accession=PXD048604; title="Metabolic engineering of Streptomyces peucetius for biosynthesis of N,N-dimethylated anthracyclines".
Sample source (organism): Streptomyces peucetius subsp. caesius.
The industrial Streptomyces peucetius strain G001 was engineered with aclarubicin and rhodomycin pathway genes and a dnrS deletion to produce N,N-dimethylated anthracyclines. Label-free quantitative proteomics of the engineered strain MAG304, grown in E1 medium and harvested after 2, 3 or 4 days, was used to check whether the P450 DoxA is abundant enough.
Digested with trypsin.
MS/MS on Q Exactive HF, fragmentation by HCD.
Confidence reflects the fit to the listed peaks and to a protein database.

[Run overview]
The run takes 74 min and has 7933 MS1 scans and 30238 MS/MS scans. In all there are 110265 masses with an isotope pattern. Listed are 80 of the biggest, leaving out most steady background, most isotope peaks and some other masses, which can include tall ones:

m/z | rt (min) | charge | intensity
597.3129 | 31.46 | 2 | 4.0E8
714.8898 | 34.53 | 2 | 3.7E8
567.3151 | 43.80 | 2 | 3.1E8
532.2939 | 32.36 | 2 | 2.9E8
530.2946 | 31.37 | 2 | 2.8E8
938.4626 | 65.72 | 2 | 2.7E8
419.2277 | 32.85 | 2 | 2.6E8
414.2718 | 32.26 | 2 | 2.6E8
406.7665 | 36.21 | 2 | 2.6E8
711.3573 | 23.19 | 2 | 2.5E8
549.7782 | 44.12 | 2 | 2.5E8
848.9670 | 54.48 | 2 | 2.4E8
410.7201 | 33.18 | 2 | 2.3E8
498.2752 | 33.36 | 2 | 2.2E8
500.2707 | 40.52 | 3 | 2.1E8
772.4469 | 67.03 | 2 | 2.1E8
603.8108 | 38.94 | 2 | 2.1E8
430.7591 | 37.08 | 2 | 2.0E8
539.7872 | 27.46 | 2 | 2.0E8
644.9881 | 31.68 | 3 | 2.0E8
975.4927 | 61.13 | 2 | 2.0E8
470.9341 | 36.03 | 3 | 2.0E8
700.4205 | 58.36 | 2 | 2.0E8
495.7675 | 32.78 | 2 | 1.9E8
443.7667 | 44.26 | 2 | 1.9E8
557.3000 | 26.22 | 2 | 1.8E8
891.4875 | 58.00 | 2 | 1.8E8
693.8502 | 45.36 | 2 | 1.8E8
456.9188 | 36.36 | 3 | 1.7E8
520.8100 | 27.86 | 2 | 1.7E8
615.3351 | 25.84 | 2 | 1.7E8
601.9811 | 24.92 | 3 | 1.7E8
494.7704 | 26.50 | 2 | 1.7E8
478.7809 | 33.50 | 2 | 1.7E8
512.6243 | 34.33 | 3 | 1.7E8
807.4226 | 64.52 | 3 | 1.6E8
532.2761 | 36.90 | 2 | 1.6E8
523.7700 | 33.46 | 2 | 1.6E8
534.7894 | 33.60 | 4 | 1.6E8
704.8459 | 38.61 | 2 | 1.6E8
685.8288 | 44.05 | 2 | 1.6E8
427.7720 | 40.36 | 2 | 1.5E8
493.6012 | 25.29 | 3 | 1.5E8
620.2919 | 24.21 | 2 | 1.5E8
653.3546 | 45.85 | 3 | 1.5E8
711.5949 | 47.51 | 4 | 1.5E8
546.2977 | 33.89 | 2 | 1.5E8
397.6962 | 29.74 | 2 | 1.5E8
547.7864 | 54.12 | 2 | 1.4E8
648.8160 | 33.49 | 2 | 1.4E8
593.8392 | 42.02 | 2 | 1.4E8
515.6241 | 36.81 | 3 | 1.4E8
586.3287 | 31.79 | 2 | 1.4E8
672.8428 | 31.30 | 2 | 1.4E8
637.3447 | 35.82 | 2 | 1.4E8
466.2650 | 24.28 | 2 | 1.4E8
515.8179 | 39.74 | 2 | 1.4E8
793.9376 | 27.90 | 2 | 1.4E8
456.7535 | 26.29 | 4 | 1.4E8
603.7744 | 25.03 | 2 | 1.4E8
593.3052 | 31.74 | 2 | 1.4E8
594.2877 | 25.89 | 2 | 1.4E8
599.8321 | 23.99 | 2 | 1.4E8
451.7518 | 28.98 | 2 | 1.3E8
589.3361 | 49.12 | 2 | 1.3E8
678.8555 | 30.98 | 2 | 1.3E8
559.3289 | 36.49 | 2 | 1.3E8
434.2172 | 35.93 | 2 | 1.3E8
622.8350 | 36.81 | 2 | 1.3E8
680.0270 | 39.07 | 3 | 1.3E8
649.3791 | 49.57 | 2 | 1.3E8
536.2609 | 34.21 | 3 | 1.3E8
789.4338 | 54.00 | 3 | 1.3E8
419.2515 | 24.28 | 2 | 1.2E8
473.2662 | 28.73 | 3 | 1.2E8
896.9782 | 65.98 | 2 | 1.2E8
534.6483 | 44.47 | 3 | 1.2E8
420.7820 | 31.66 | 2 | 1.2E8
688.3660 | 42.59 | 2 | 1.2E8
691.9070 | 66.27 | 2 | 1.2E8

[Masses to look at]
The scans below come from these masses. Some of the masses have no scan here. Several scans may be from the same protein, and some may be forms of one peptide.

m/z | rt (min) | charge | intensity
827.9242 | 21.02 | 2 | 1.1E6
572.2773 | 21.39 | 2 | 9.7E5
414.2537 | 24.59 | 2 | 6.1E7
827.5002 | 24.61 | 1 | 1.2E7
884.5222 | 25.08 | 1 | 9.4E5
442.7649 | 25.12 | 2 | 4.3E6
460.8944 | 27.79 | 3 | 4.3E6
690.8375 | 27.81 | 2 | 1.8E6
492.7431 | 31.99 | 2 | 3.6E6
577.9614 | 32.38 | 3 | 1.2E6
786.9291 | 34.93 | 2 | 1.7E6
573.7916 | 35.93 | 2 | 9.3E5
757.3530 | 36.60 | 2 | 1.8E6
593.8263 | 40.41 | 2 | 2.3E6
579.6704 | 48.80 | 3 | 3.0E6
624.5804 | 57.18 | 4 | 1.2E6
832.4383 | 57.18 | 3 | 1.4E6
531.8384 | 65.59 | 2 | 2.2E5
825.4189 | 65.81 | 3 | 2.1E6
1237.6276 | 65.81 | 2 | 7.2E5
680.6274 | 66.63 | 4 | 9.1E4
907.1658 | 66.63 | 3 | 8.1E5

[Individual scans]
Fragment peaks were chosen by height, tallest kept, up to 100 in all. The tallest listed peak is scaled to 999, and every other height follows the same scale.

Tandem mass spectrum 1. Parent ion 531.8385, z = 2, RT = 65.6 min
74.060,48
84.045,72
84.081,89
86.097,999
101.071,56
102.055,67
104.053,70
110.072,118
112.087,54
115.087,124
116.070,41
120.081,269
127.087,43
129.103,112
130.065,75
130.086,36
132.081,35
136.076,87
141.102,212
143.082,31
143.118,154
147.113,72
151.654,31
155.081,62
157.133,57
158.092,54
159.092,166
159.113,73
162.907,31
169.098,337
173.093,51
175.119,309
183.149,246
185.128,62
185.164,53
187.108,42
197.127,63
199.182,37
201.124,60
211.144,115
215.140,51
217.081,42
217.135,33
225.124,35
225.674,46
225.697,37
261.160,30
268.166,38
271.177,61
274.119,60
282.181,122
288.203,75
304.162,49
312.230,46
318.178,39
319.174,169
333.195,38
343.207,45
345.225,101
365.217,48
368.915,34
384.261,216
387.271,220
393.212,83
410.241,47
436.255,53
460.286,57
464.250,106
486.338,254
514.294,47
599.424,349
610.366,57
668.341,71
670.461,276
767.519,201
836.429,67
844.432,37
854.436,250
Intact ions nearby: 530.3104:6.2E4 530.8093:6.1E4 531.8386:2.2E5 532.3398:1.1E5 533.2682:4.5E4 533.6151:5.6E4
Interpreted peaks:
175.119  y1
288.203  y2
387.271  y3
486.338  y4
599.424  y5
670.461  y6
767.519  y7
384.261  y7(2+)
225.124  b2
393.212  b4
464.250  b5
158.092  y1-17
271.177  y2-17
84.045  a1
197.127  a2
268.166  a3
365.217  a4
436.255  a5
141.102  internal AP-28
157.133  internal LA-28
169.098  internal AP
185.128  internal LA
282.181  internal LAP
312.230  internal LVV
86.097  Imm-L/I
101.071  Imm-Q
112.087  Imm-R-17
ID: (-17.03)-QLAPALVVLR [confident, 99%]

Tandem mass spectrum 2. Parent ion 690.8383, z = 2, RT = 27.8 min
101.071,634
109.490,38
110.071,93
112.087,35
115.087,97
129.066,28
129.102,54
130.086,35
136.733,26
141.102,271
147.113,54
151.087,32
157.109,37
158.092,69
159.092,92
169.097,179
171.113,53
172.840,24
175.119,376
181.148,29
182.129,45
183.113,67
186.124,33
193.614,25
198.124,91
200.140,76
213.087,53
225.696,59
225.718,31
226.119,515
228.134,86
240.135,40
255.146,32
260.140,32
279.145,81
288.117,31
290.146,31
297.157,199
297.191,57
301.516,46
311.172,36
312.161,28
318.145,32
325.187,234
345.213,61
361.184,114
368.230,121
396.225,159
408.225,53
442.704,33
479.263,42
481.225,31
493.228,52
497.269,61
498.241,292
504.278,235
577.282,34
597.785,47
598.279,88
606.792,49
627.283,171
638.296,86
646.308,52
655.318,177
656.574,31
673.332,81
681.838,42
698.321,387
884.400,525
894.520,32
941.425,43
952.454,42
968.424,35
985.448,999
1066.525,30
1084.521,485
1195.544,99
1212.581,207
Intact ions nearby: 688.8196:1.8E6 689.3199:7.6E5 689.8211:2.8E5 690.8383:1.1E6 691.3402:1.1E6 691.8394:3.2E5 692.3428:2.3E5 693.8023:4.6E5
Interpreted peaks:
175.119  y1
361.184  y3
498.241  y4
627.283  y5
698.321  y6
884.400  y7
442.704  y7(2+)
985.448  y8
493.228  y8(2+)
1084.521  y9
1212.581  y10
606.792  y10(2+)
655.318  y11(2+)
169.097  b2
297.157  b3
396.225  b4
497.269  b5
157.109  y1-18
158.092  y1-17
968.424  y8-17
1195.544  y10-17
597.785  y10-18(2+)
598.279  y10-17(2+)
646.308  y11-18(2+)
151.087  b2-18
279.145  b3-18
479.263  b5-18
141.102  a2
368.230  a4
681.838  precursor-18(2+)
198.124  internal PQ-28
200.140  internal QV-28
226.119  internal PQ
228.134  internal QV
325.187  internal PQV
101.071  Imm-Q
110.071  Imm-H
112.087  Imm-R-17
159.092  Imm-W
ID: APQVTWAEHGER [confident, 99%]

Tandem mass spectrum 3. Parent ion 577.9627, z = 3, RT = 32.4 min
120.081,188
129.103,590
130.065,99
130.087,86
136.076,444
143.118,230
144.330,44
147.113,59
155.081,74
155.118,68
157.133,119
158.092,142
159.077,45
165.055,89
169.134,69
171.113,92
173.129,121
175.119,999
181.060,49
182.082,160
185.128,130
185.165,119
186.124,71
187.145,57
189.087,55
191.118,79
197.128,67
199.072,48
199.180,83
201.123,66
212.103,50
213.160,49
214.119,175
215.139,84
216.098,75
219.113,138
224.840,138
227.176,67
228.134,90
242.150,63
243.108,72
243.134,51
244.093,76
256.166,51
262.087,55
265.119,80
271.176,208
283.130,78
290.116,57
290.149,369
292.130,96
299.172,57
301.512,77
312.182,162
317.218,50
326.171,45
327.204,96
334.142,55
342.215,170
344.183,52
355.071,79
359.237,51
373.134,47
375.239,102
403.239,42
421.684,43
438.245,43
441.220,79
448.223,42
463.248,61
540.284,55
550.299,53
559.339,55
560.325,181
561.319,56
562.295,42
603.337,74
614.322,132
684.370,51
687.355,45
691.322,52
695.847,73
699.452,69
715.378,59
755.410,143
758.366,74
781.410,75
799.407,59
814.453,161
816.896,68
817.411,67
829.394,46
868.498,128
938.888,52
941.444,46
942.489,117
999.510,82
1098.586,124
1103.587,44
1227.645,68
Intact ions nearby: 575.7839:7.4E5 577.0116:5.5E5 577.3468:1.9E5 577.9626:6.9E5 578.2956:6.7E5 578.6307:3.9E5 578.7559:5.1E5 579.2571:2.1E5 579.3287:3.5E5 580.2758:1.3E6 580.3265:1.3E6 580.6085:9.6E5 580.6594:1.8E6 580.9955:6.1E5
Interpreted peaks:
175.119  y1
312.182  y2
441.220  y3
540.284  y4
755.410  y6
868.498  y7
1098.586  y9
1227.645  y10
614.322  y10(2+)
695.847  y11(2+)
816.896  y14(2+)
171.113  b2
228.134  b3
158.092  y1-17
143.118  a2
243.108  internal AGN
326.171  internal TEL-18
344.183  internal TEL
136.076  Imm-Y
ID: VAGNYETELSKVEHR [confident, 99%]

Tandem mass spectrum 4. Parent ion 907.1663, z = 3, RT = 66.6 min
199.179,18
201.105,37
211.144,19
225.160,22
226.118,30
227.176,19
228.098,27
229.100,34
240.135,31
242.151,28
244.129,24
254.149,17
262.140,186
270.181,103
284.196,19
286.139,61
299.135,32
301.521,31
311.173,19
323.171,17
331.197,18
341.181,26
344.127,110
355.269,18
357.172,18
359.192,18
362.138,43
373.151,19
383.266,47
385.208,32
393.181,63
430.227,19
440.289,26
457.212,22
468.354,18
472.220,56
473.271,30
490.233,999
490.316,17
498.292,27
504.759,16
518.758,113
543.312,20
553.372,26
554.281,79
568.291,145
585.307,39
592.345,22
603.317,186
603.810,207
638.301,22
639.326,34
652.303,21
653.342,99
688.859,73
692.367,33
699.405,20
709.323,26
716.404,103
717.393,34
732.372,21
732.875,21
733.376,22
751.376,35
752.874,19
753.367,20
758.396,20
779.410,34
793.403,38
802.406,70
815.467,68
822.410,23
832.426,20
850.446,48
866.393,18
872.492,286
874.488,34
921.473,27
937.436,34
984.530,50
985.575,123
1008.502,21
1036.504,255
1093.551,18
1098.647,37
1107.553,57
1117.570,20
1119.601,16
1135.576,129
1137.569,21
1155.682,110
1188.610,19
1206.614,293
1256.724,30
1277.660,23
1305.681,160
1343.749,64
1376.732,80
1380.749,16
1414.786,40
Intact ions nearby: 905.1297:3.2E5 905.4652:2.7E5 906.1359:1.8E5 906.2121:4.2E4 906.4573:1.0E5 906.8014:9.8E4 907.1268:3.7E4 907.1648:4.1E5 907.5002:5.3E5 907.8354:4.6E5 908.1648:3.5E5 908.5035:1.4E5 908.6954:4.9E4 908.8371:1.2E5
Interpreted peaks:
262.140  y2
393.181  y3
490.233  y4
603.317  y5
716.404  y6
815.467  y7
872.492  y8
985.575  y9
1098.647  y10
1155.682  y11
1256.724  y12
1343.749  y13
1414.786  y14
286.139  b3
385.208  b4
498.292  b5
692.367  b7
779.410  b8
850.446  b9
1036.504  b11
518.758  b11(2+)
1135.576  b12
568.291  b12(2+)
1206.614  b13
603.810  b13(2+)
1305.681  b14
653.342  b14(2+)
1376.732  b15
688.859  b15(2+)
732.372  b16(2+)
244.129  y2-18
472.220  y4-18
585.307  y5-18
832.426  b9-18
1117.570  b12-18
1188.610  b13-18
802.406  b18-18(2+)
199.179  internal LI-28
201.105  internal PM-28
211.144  internal LP
227.176  internal LI
229.100  internal PM
242.151  internal AVA
270.181  internal VLG
284.196  internal GLI
344.127  internal PMD
359.192  internal VAST
383.266  internal LIGV
457.212  internal LPMD
732.875  b16(2+) M+1
733.376  b16(2+) M+2
ID: VADVLGHSAGEVAVASTGLIGVLLPMDK [confident, 99%]

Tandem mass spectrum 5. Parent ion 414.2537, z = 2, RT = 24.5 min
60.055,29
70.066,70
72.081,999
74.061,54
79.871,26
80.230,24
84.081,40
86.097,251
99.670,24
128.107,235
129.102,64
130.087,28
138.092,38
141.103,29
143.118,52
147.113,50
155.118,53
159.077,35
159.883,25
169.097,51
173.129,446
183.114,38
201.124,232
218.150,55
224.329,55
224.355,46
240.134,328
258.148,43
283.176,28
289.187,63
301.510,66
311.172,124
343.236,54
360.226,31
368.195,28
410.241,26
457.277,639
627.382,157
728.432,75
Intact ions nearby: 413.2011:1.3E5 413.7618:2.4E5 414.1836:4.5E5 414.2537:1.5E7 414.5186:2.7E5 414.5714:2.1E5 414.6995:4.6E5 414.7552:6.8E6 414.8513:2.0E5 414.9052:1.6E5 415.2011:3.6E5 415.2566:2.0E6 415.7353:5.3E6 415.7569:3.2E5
Interpreted peaks:
147.113  y1
218.150  y2
289.187  y3
360.226  y4
457.277  y5
627.382  y7
728.432  y8
201.124  b2
258.148  b3
129.102  y1-18
130.087  y1-17
183.114  b2-18
240.134  b3-18
173.129  a2
141.103  internal PA-28
159.077  internal TG
169.097  internal PA
311.172  internal PAAA
70.066  Imm-P
72.081  Imm-V
74.061  Imm-T
84.081  Imm-K-17
86.097  Imm-L/I
ID: VTGIPAAAK [confident, 99%]

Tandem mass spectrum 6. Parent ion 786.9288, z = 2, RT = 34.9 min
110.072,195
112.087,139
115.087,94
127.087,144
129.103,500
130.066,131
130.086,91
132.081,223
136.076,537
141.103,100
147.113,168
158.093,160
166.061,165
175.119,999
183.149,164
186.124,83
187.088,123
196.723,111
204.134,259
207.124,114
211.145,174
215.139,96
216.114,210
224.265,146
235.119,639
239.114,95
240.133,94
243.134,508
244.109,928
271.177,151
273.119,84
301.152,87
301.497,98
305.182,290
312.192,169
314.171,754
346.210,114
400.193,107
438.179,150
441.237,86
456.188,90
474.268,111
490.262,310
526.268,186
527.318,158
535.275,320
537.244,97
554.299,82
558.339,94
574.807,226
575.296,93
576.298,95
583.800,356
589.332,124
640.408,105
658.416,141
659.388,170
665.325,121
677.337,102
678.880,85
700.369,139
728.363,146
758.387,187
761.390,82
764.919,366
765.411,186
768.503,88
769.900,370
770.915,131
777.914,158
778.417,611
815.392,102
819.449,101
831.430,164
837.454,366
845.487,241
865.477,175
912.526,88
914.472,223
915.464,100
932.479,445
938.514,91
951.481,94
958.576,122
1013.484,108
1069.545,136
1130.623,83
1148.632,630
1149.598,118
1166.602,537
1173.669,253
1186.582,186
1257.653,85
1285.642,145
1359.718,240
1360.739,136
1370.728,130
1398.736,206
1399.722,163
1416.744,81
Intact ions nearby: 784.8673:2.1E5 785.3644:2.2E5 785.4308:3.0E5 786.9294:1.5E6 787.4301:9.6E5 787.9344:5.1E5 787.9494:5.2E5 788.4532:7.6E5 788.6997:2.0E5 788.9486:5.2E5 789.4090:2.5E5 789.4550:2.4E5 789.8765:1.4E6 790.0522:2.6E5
Interpreted peaks:
175.119  y1
558.339  y5
659.388  y6
845.487  y8
958.576  y9
1173.669  y11
1359.718  y12
1416.744  y13
400.193  b3
728.363  b6
815.392  b7
914.472  b8
1186.582  b11
1285.642  b12
1398.736  b13
158.093  y1-17
271.177  y2-17
1399.722  y13-17
700.369  y13-17(2+)
1257.653  a12
777.914  precursor-18(2+)
778.417  precursor-17(2+)
273.119  internal TGN
112.087  Imm-R-17
ID: RGE(+57.02)NTISVTGNVLR [likely, 75%]; alternatively (+57.02)-RGENTISVTGNVLR [unlikely, 10%]

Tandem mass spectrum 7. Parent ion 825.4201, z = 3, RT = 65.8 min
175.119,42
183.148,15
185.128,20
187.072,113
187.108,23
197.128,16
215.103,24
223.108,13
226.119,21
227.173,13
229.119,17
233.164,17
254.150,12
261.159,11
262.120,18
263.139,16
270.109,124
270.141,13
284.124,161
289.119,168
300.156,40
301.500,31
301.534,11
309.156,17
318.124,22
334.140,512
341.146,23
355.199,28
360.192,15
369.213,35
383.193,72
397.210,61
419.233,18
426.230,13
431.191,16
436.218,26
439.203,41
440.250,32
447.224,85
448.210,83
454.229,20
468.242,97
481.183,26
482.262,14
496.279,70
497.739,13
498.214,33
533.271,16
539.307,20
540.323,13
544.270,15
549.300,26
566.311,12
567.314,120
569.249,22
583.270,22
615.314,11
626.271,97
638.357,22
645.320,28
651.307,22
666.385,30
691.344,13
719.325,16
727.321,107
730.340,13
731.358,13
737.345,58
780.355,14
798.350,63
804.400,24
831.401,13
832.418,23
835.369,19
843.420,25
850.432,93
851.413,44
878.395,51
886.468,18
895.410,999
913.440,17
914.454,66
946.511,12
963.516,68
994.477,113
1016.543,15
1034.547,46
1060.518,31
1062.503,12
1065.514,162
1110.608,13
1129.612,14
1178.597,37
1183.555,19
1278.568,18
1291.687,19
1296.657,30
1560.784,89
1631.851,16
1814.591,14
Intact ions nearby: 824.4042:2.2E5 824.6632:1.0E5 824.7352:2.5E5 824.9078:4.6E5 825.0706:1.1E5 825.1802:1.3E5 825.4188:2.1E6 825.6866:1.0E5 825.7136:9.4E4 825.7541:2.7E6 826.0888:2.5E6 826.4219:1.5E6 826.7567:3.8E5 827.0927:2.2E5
Interpreted peaks:
175.119  y1
498.214  y3
569.249  y4
626.271  y5
727.321  y6
798.350  y7
895.410  y8
448.210  y8(2+)
994.477  y9
497.739  y9(2+)
1065.514  y10
1178.597  y11
1291.687  y12
1560.784  y15
187.072  b2
334.140  b3
447.224  b4
544.270  b5
615.314  b6
730.340  b7
843.420  b8
914.454  b9
1183.555  b12
1296.657  b13
318.124  y2-17
481.183  y3-17
780.355  y7-18
878.395  y8-17
439.203  y8-18(2+)
886.468  a9
185.128  internal LA
197.128  internal VP
226.119  internal APG
227.173  internal LI
229.119  internal DL
233.164  internal FL-28
261.159  internal FL
270.109  internal PGD
284.124  internal PAD
300.156  internal ADL
341.146  internal APGD
369.213  internal VPAT
383.193  internal PGDL
397.210  internal LPAD
496.279  internal PGDLI
567.314  internal PGDLIA
ID: DAFLPADLAPGDLIAVPATGAYC(+57.02)R [confident, 99%]
Source protein: Diaminopimelate decarboxylase (lysA, A0ABY6IBM5)

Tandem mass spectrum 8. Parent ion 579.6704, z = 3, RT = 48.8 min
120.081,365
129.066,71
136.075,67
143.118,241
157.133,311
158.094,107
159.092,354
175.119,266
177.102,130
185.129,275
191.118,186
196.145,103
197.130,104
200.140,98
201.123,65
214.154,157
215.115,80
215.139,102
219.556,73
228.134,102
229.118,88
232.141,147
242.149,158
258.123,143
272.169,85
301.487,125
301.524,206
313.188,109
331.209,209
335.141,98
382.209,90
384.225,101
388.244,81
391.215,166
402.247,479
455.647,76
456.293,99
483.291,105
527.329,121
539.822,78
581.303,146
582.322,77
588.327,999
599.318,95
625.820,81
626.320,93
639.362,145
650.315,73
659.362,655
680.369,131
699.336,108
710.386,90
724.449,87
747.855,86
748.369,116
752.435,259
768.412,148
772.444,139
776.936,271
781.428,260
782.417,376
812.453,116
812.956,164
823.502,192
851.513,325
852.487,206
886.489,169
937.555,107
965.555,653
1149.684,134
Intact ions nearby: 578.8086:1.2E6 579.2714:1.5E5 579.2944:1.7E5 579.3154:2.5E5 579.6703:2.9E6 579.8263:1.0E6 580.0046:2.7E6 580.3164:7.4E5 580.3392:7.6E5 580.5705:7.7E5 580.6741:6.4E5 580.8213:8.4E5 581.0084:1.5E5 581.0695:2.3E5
Interpreted peaks: no assignments
ID: no confident match

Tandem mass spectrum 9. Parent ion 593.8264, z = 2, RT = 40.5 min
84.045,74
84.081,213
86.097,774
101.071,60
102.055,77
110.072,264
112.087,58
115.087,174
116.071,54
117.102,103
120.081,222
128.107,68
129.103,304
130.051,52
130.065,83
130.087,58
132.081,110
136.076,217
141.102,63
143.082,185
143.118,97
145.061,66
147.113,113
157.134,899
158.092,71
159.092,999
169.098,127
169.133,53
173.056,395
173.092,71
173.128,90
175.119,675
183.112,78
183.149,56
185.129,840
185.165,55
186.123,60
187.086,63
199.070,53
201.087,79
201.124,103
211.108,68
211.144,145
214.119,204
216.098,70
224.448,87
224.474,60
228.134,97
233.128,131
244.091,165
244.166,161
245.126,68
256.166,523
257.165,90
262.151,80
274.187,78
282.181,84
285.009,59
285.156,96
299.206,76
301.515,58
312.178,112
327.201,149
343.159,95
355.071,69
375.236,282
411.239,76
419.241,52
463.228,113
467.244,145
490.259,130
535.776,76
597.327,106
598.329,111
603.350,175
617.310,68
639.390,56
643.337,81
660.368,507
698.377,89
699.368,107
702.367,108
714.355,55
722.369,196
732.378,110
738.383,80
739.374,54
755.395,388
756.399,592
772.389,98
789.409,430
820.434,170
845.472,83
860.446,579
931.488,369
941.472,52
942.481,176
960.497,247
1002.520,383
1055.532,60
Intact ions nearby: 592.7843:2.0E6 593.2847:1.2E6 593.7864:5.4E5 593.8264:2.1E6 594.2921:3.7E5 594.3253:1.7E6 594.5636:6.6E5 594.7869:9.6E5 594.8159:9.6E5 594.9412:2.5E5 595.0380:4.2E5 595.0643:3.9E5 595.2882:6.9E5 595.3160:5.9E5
Interpreted peaks:
175.119  y1
262.151  y2
375.236  y3
490.259  y4
603.350  y5
660.368  y6
789.409  y7
860.446  y8
931.488  y9
1002.520  y10
185.129  b2
256.166  b3
327.201  b4
158.092  y1-17
245.126  y2-17
643.337  y6-17
772.389  y7-17
157.134  a2
299.206  a4
115.087  internal AA-28
143.082  internal AA
173.092  internal AE-28
173.128  internal LS-28
183.112  internal LS-18
201.087  internal AE
201.124  internal LS
214.119  internal AAA
343.159  internal AAAE
84.045  Imm-E-18
86.097  Imm-L/I
102.055  Imm-E
112.087  Imm-R-17
ID: ALAAAEGLDLSR [confident, 99%]
Probably co-isolated: DGAWGTWVHR (2+, m/z 592.78): b2 173.056, b3 244.091, y2 312.178, y4 597.327, y5 698.377, y6 755.395, y7 941.472

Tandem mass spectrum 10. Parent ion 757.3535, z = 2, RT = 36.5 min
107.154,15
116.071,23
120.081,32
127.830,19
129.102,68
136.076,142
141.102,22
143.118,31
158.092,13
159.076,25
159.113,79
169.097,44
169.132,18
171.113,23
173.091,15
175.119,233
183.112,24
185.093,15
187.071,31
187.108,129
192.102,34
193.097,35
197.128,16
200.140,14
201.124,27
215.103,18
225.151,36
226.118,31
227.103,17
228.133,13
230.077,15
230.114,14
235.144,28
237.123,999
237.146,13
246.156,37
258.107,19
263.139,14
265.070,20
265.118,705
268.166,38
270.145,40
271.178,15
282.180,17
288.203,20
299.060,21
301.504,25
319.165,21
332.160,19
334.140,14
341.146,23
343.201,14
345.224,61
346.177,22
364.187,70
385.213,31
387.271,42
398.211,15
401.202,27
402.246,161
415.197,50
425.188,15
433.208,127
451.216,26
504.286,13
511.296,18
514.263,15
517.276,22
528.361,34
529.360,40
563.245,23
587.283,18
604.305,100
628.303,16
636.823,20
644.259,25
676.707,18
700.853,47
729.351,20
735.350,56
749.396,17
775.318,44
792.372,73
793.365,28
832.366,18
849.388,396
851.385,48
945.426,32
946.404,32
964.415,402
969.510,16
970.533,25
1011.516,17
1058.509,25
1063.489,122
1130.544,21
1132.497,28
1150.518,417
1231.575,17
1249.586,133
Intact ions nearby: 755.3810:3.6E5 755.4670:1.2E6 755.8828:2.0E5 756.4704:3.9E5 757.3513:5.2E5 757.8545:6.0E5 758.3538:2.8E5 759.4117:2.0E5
Interpreted peaks:
175.119  y1
288.203  y2
402.246  y3
517.276  y4
604.305  y5
735.350  y6
792.372  y7
849.388  y8
964.415  y9
1063.489  y10
1150.518  y11
1249.586  y12
265.118  b2
364.187  b3
451.216  b4
158.092  y1-17
271.178  y2-17
587.283  y5-17
832.366  y8-17
946.404  y9-18
1132.497  y11-18
1231.575  y12-18
346.177  b3-18
433.208  b4-18
237.123  a2
159.113  internal VS-28
169.097  internal VS-18
187.108  internal VS
200.140  internal NI-28
215.103  internal VD
228.133  internal NI
230.077  internal DN
235.144  internal YV-28
263.139  internal YV
401.202  internal VSVD
136.076  Imm-Y
ID: TYVSVDGGMSDNIR [confident, 99%]
Source protein: Diaminopimelate decarboxylase (lysA, A0ABY6IBM5)

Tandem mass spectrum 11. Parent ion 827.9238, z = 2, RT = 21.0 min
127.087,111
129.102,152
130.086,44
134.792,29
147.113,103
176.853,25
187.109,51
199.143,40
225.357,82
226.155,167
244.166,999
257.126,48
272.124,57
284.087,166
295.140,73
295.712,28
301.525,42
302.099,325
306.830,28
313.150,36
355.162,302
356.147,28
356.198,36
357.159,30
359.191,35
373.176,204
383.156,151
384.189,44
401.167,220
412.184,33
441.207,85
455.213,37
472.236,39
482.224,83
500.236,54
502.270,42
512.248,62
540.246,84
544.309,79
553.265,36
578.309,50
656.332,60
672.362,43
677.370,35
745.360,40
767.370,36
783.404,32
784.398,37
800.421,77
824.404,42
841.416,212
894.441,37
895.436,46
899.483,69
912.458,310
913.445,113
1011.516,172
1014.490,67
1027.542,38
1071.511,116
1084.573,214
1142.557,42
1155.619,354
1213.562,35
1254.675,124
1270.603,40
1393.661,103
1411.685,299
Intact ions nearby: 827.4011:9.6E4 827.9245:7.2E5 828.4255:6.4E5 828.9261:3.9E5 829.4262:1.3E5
Interpreted peaks:
147.113  y1
244.166  y2
359.191  y3
544.309  y5
672.362  y6
800.421  y7
899.483  y8
1027.542  y9
1084.573  y10
1155.619  y11
578.309  y11(2+)
1254.675  y12
677.370  y13(2+)
302.099  b3
401.167  b4
500.236  b5
1411.685  b14
129.102  y1-18
130.086  y1-17
226.155  y2-18
783.404  y7-17
284.087  b3-18
383.156  b4-18
482.224  b5-18
553.265  b6-18
1393.661  b14-18
472.236  a5
199.143  internal VV
257.126  internal QQ
272.124  internal GDV
ID: EGDVVAGQVQQGKDPK [confident, 99%]

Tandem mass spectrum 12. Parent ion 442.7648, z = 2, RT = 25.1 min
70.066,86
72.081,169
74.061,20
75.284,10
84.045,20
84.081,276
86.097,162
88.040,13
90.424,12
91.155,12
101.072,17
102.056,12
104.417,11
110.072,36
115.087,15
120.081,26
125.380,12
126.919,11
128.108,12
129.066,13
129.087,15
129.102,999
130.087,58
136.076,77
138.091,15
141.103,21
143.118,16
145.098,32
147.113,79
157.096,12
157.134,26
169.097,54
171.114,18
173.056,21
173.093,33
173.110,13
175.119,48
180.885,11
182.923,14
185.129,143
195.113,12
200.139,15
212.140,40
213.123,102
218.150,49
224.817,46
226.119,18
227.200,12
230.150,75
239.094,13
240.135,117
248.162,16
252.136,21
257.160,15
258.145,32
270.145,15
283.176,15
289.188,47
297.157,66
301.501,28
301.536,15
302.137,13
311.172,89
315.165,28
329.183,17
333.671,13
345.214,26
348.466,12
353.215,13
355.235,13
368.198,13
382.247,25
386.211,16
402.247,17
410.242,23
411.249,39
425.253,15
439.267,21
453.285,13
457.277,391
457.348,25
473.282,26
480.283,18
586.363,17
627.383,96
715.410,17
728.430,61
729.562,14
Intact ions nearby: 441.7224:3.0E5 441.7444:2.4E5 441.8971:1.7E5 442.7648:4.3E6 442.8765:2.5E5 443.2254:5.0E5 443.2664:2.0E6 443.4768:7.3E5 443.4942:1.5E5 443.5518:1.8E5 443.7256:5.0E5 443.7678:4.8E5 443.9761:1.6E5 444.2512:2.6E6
Against scan 5, this peptide measures about 57.02 Da heavier. Recurring here: that scan's y1, y2, y3, y5, y7 and y8. Shifted by that mass: that scan's b2 to 258.145, b3 to 315.165.
Interpreted peaks:
147.113  y1
218.150  y2
289.188  y3
457.277  y5
627.383  y7
728.430  y8
157.096  b1
258.145  b2
315.165  b3
130.087  y1-17
200.139  y2-18
240.135  b2-18
297.157  b3-18
410.242  b4-18
129.102  a1
230.150  a2
141.103  internal PA-28
143.118  internal GI-28
169.097  internal PA
171.114  internal GI
311.172  internal PAAA
70.066  Imm-P
72.081  Imm-V
74.061  Imm-T
84.081  Imm-K-17
86.097  Imm-L/I
ID: (+57.02)-VTGIPAAAK [probable, 90%]

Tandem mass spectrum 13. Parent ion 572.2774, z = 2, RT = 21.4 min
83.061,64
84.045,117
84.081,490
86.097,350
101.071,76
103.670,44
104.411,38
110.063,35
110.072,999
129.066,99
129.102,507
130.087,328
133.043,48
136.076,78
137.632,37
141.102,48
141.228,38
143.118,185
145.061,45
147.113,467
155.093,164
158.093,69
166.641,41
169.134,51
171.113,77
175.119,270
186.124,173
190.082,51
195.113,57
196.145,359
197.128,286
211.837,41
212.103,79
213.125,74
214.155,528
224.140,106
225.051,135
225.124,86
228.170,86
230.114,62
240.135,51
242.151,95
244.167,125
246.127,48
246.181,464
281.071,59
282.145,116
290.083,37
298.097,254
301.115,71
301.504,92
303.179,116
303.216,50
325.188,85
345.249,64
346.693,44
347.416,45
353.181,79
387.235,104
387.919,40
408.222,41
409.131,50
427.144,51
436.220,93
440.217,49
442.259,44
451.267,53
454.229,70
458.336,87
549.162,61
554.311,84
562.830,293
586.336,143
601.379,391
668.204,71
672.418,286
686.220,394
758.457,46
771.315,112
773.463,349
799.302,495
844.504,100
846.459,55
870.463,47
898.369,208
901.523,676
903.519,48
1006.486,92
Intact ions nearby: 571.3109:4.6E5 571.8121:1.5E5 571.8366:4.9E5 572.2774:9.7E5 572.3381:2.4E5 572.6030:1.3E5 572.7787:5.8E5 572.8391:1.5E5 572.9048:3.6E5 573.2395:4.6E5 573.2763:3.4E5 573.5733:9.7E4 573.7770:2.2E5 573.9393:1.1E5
Interpreted peaks:
147.113  y1
246.181  y2
345.249  y3
458.336  y4
846.459  y8
1006.486  y9
298.097  b2
427.144  b3
686.220  b6
799.302  b7
898.369  b8
129.102  y1-18
130.087  y1-17
228.170  y2-18
409.131  b3-18
668.204  b6-18
84.045  Imm-E-18
84.081  Imm-K-17
86.097  Imm-L/I
110.072  Imm-H
133.043  Imm-C(cam)
ID: HC(+57.02)ESGDIVVK [confident, 99%]
Source protein: Diaminopimelate decarboxylase (lysA, A0ABY6IBM5)

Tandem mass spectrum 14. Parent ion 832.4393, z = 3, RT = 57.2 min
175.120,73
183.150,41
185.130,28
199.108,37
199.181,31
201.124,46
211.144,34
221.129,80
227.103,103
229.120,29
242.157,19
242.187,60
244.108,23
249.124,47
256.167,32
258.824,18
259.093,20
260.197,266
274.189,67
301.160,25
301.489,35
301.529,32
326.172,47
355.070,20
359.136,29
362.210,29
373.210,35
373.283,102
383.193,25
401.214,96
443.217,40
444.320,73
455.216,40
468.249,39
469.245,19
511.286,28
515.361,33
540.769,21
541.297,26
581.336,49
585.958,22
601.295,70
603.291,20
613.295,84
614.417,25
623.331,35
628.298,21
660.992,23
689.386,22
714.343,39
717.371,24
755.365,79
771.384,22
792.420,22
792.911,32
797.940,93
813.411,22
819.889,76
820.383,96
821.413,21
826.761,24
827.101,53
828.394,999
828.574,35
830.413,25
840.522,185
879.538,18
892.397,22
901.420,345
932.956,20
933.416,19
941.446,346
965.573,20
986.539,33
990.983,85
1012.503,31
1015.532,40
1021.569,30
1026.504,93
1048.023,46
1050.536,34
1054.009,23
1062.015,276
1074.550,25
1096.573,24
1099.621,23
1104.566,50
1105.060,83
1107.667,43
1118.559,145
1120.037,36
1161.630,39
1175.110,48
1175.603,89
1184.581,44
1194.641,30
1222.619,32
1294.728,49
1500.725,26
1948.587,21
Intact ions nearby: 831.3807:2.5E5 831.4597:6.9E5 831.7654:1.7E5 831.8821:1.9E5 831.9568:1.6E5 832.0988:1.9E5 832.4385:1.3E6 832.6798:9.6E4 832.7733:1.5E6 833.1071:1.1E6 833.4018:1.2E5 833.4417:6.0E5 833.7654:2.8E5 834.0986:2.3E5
Interpreted peaks:
260.197  y2
373.283  y3
444.320  y4
515.361  y5
614.417  y6
840.522  y8
1294.728  y12
797.940  y15(2+)
986.539  y18(2+)
623.331  b5
901.420  b7
601.295  b10(2+)
714.343  b12(2+)
828.394  b14(2+)
941.446  b16(2+)
990.983  b17(2+)
1026.504  b18(2+)
1062.015  b19(2+)
1118.559  b20(2+)
1175.110  b21(2+)
242.187  y2-18
819.889  b14-17(2+)
826.761  precursor-17(3+)
185.130  internal AL
199.108  internal PE-28
201.124  internal LD-28
227.103  internal PE
229.120  internal LD
256.167  internal AAL
326.172  internal LDP
455.216  internal PELD
468.249  internal PEVAA
581.336  internal PEVAAL
827.101  precursor-17(3+) M+1
1175.603  b21(2+) M+1
ID: RGFYVYDSGRPELDPEVAALLK [confident, 99%]

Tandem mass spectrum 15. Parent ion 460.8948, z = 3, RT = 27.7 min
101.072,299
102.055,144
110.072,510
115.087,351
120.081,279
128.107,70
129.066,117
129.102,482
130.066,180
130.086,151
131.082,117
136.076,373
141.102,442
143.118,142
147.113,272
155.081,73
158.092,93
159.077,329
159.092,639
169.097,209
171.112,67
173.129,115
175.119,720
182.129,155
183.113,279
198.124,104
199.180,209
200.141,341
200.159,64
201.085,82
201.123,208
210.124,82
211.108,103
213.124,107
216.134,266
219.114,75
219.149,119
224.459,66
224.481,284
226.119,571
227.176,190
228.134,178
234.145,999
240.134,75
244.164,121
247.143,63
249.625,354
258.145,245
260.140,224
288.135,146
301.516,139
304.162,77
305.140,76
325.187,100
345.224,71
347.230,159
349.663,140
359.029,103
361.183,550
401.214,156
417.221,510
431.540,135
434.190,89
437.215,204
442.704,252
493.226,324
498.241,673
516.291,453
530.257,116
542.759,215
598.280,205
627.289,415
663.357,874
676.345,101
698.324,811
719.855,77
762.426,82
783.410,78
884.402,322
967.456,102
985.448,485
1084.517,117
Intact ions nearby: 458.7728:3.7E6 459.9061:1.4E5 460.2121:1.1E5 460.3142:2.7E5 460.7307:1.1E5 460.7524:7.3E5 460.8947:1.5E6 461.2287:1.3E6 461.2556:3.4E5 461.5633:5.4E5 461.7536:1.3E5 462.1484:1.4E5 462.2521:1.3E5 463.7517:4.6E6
The same neutral mass as scan 2, in a different charge state and at about the same time. Shared peaks include that scan's y4, y5, y6, y7, y7(2+), y8, y8(2+) and y9.
Interpreted peaks:
175.119  y1
304.162  y2
361.183  y3
498.241  y4
249.625  y4(2+)
627.289  y5
698.324  y6
349.663  y6(2+)
884.402  y7
442.704  y7(2+)
985.448  y8
493.226  y8(2+)
1084.517  y9
542.759  y9(2+)
437.215  y11(3+)
169.097  b2
158.092  y1-17
305.140  y5-18(2+)
434.190  y7-17(2+)
598.280  y10-17(2+)
530.257  b10-18(2+)
141.102  a2
325.187  internal PQV
101.072  Imm-Q
102.055  Imm-E
110.072  Imm-H
159.092  Imm-W
ID: APQVTWAEHGER [confident, 99%]
Probably co-isolated: TGVFVGNAR (2+, m/z 460.75): b2 159.077, b3 258.145, y4 417.221, y5 516.291, y6 663.357, y7 762.426

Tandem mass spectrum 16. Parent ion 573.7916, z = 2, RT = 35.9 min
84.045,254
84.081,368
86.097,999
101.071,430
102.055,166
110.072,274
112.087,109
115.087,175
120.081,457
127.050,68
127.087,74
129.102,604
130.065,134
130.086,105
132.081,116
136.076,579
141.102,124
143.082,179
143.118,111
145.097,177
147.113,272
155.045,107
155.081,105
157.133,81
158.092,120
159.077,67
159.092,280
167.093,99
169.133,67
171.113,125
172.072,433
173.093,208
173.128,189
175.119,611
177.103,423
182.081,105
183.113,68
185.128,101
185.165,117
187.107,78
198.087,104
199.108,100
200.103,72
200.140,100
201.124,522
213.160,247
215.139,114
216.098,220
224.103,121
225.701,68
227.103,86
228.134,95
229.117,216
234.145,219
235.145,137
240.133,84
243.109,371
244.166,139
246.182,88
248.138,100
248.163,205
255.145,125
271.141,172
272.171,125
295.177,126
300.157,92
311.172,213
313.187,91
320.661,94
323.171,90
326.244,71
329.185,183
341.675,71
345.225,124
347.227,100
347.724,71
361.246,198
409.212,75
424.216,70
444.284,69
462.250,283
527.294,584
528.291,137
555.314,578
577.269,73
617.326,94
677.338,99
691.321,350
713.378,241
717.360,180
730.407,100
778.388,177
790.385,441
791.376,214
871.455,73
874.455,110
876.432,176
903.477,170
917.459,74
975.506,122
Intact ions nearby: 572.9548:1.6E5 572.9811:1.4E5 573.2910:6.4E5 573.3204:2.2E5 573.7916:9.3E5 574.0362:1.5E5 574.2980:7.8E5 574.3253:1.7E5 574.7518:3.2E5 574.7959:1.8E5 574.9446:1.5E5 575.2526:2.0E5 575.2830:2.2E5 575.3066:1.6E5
Interpreted peaks:
175.119  y1
462.250  y4
691.321  y6
790.385  y7
903.477  y8
172.072  b2
243.109  b3
158.092  y1-17
155.045  b2-17
86.097  Imm-L/I
112.087  Imm-R-17
ID: GNALVNDMGVR with an M+1 precursor [probable, 90%]

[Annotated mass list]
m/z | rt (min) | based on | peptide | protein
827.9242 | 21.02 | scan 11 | EGDVVAGQVQQGKDPK | -
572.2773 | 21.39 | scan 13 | HC(+57.02)ESGDIVVK | lysA
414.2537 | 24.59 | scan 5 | VTGIPAAAK | -
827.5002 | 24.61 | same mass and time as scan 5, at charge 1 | VTGIPAAAK | -
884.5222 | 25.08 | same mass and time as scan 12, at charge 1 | (+57.02)-VTGIPAAAK | -
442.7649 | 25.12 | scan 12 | (+57.02)-VTGIPAAAK | -
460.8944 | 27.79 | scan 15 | APQVTWAEHGER | -
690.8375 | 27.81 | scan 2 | APQVTWAEHGER | -
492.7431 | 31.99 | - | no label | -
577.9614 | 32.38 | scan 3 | VAGNYETELSKVEHR | -
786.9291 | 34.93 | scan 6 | RGE(+57.02)NTISVTGNVLR (site uncertain) | -
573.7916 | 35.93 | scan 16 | GNALVNDMGVR with an M+1 precursor | -
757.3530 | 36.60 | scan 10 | TYVSVDGGMSDNIR | lysA
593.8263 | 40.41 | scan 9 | ALAAAEGLDLSR | -
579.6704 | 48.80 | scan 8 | no label | -
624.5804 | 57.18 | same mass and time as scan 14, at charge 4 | RGFYVYDSGRPELDPEVAALLK | -
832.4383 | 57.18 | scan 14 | RGFYVYDSGRPELDPEVAALLK | -
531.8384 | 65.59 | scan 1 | (-17.03)-QLAPALVVLR | -
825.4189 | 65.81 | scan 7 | DAFLPADLAPGDLIAVPATGAYC(+57.02)R | lysA
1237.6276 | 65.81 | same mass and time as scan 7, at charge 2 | DAFLPADLAPGDLIAVPATGAYC(+57.02)R | lysA
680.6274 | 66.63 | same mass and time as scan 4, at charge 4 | VADVLGHSAGEVAVASTGLIGVLLPMDK | -
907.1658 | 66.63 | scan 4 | VADVLGHSAGEVAVASTGLIGVLLPMDK | -

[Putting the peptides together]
- Scans 7, 10 and 13: 3 peptides of Diaminopimelate decarboxylase (lysA, A0ABY6IBM5). These scans cover residues 347-360 and 390-423 of its 463 residues.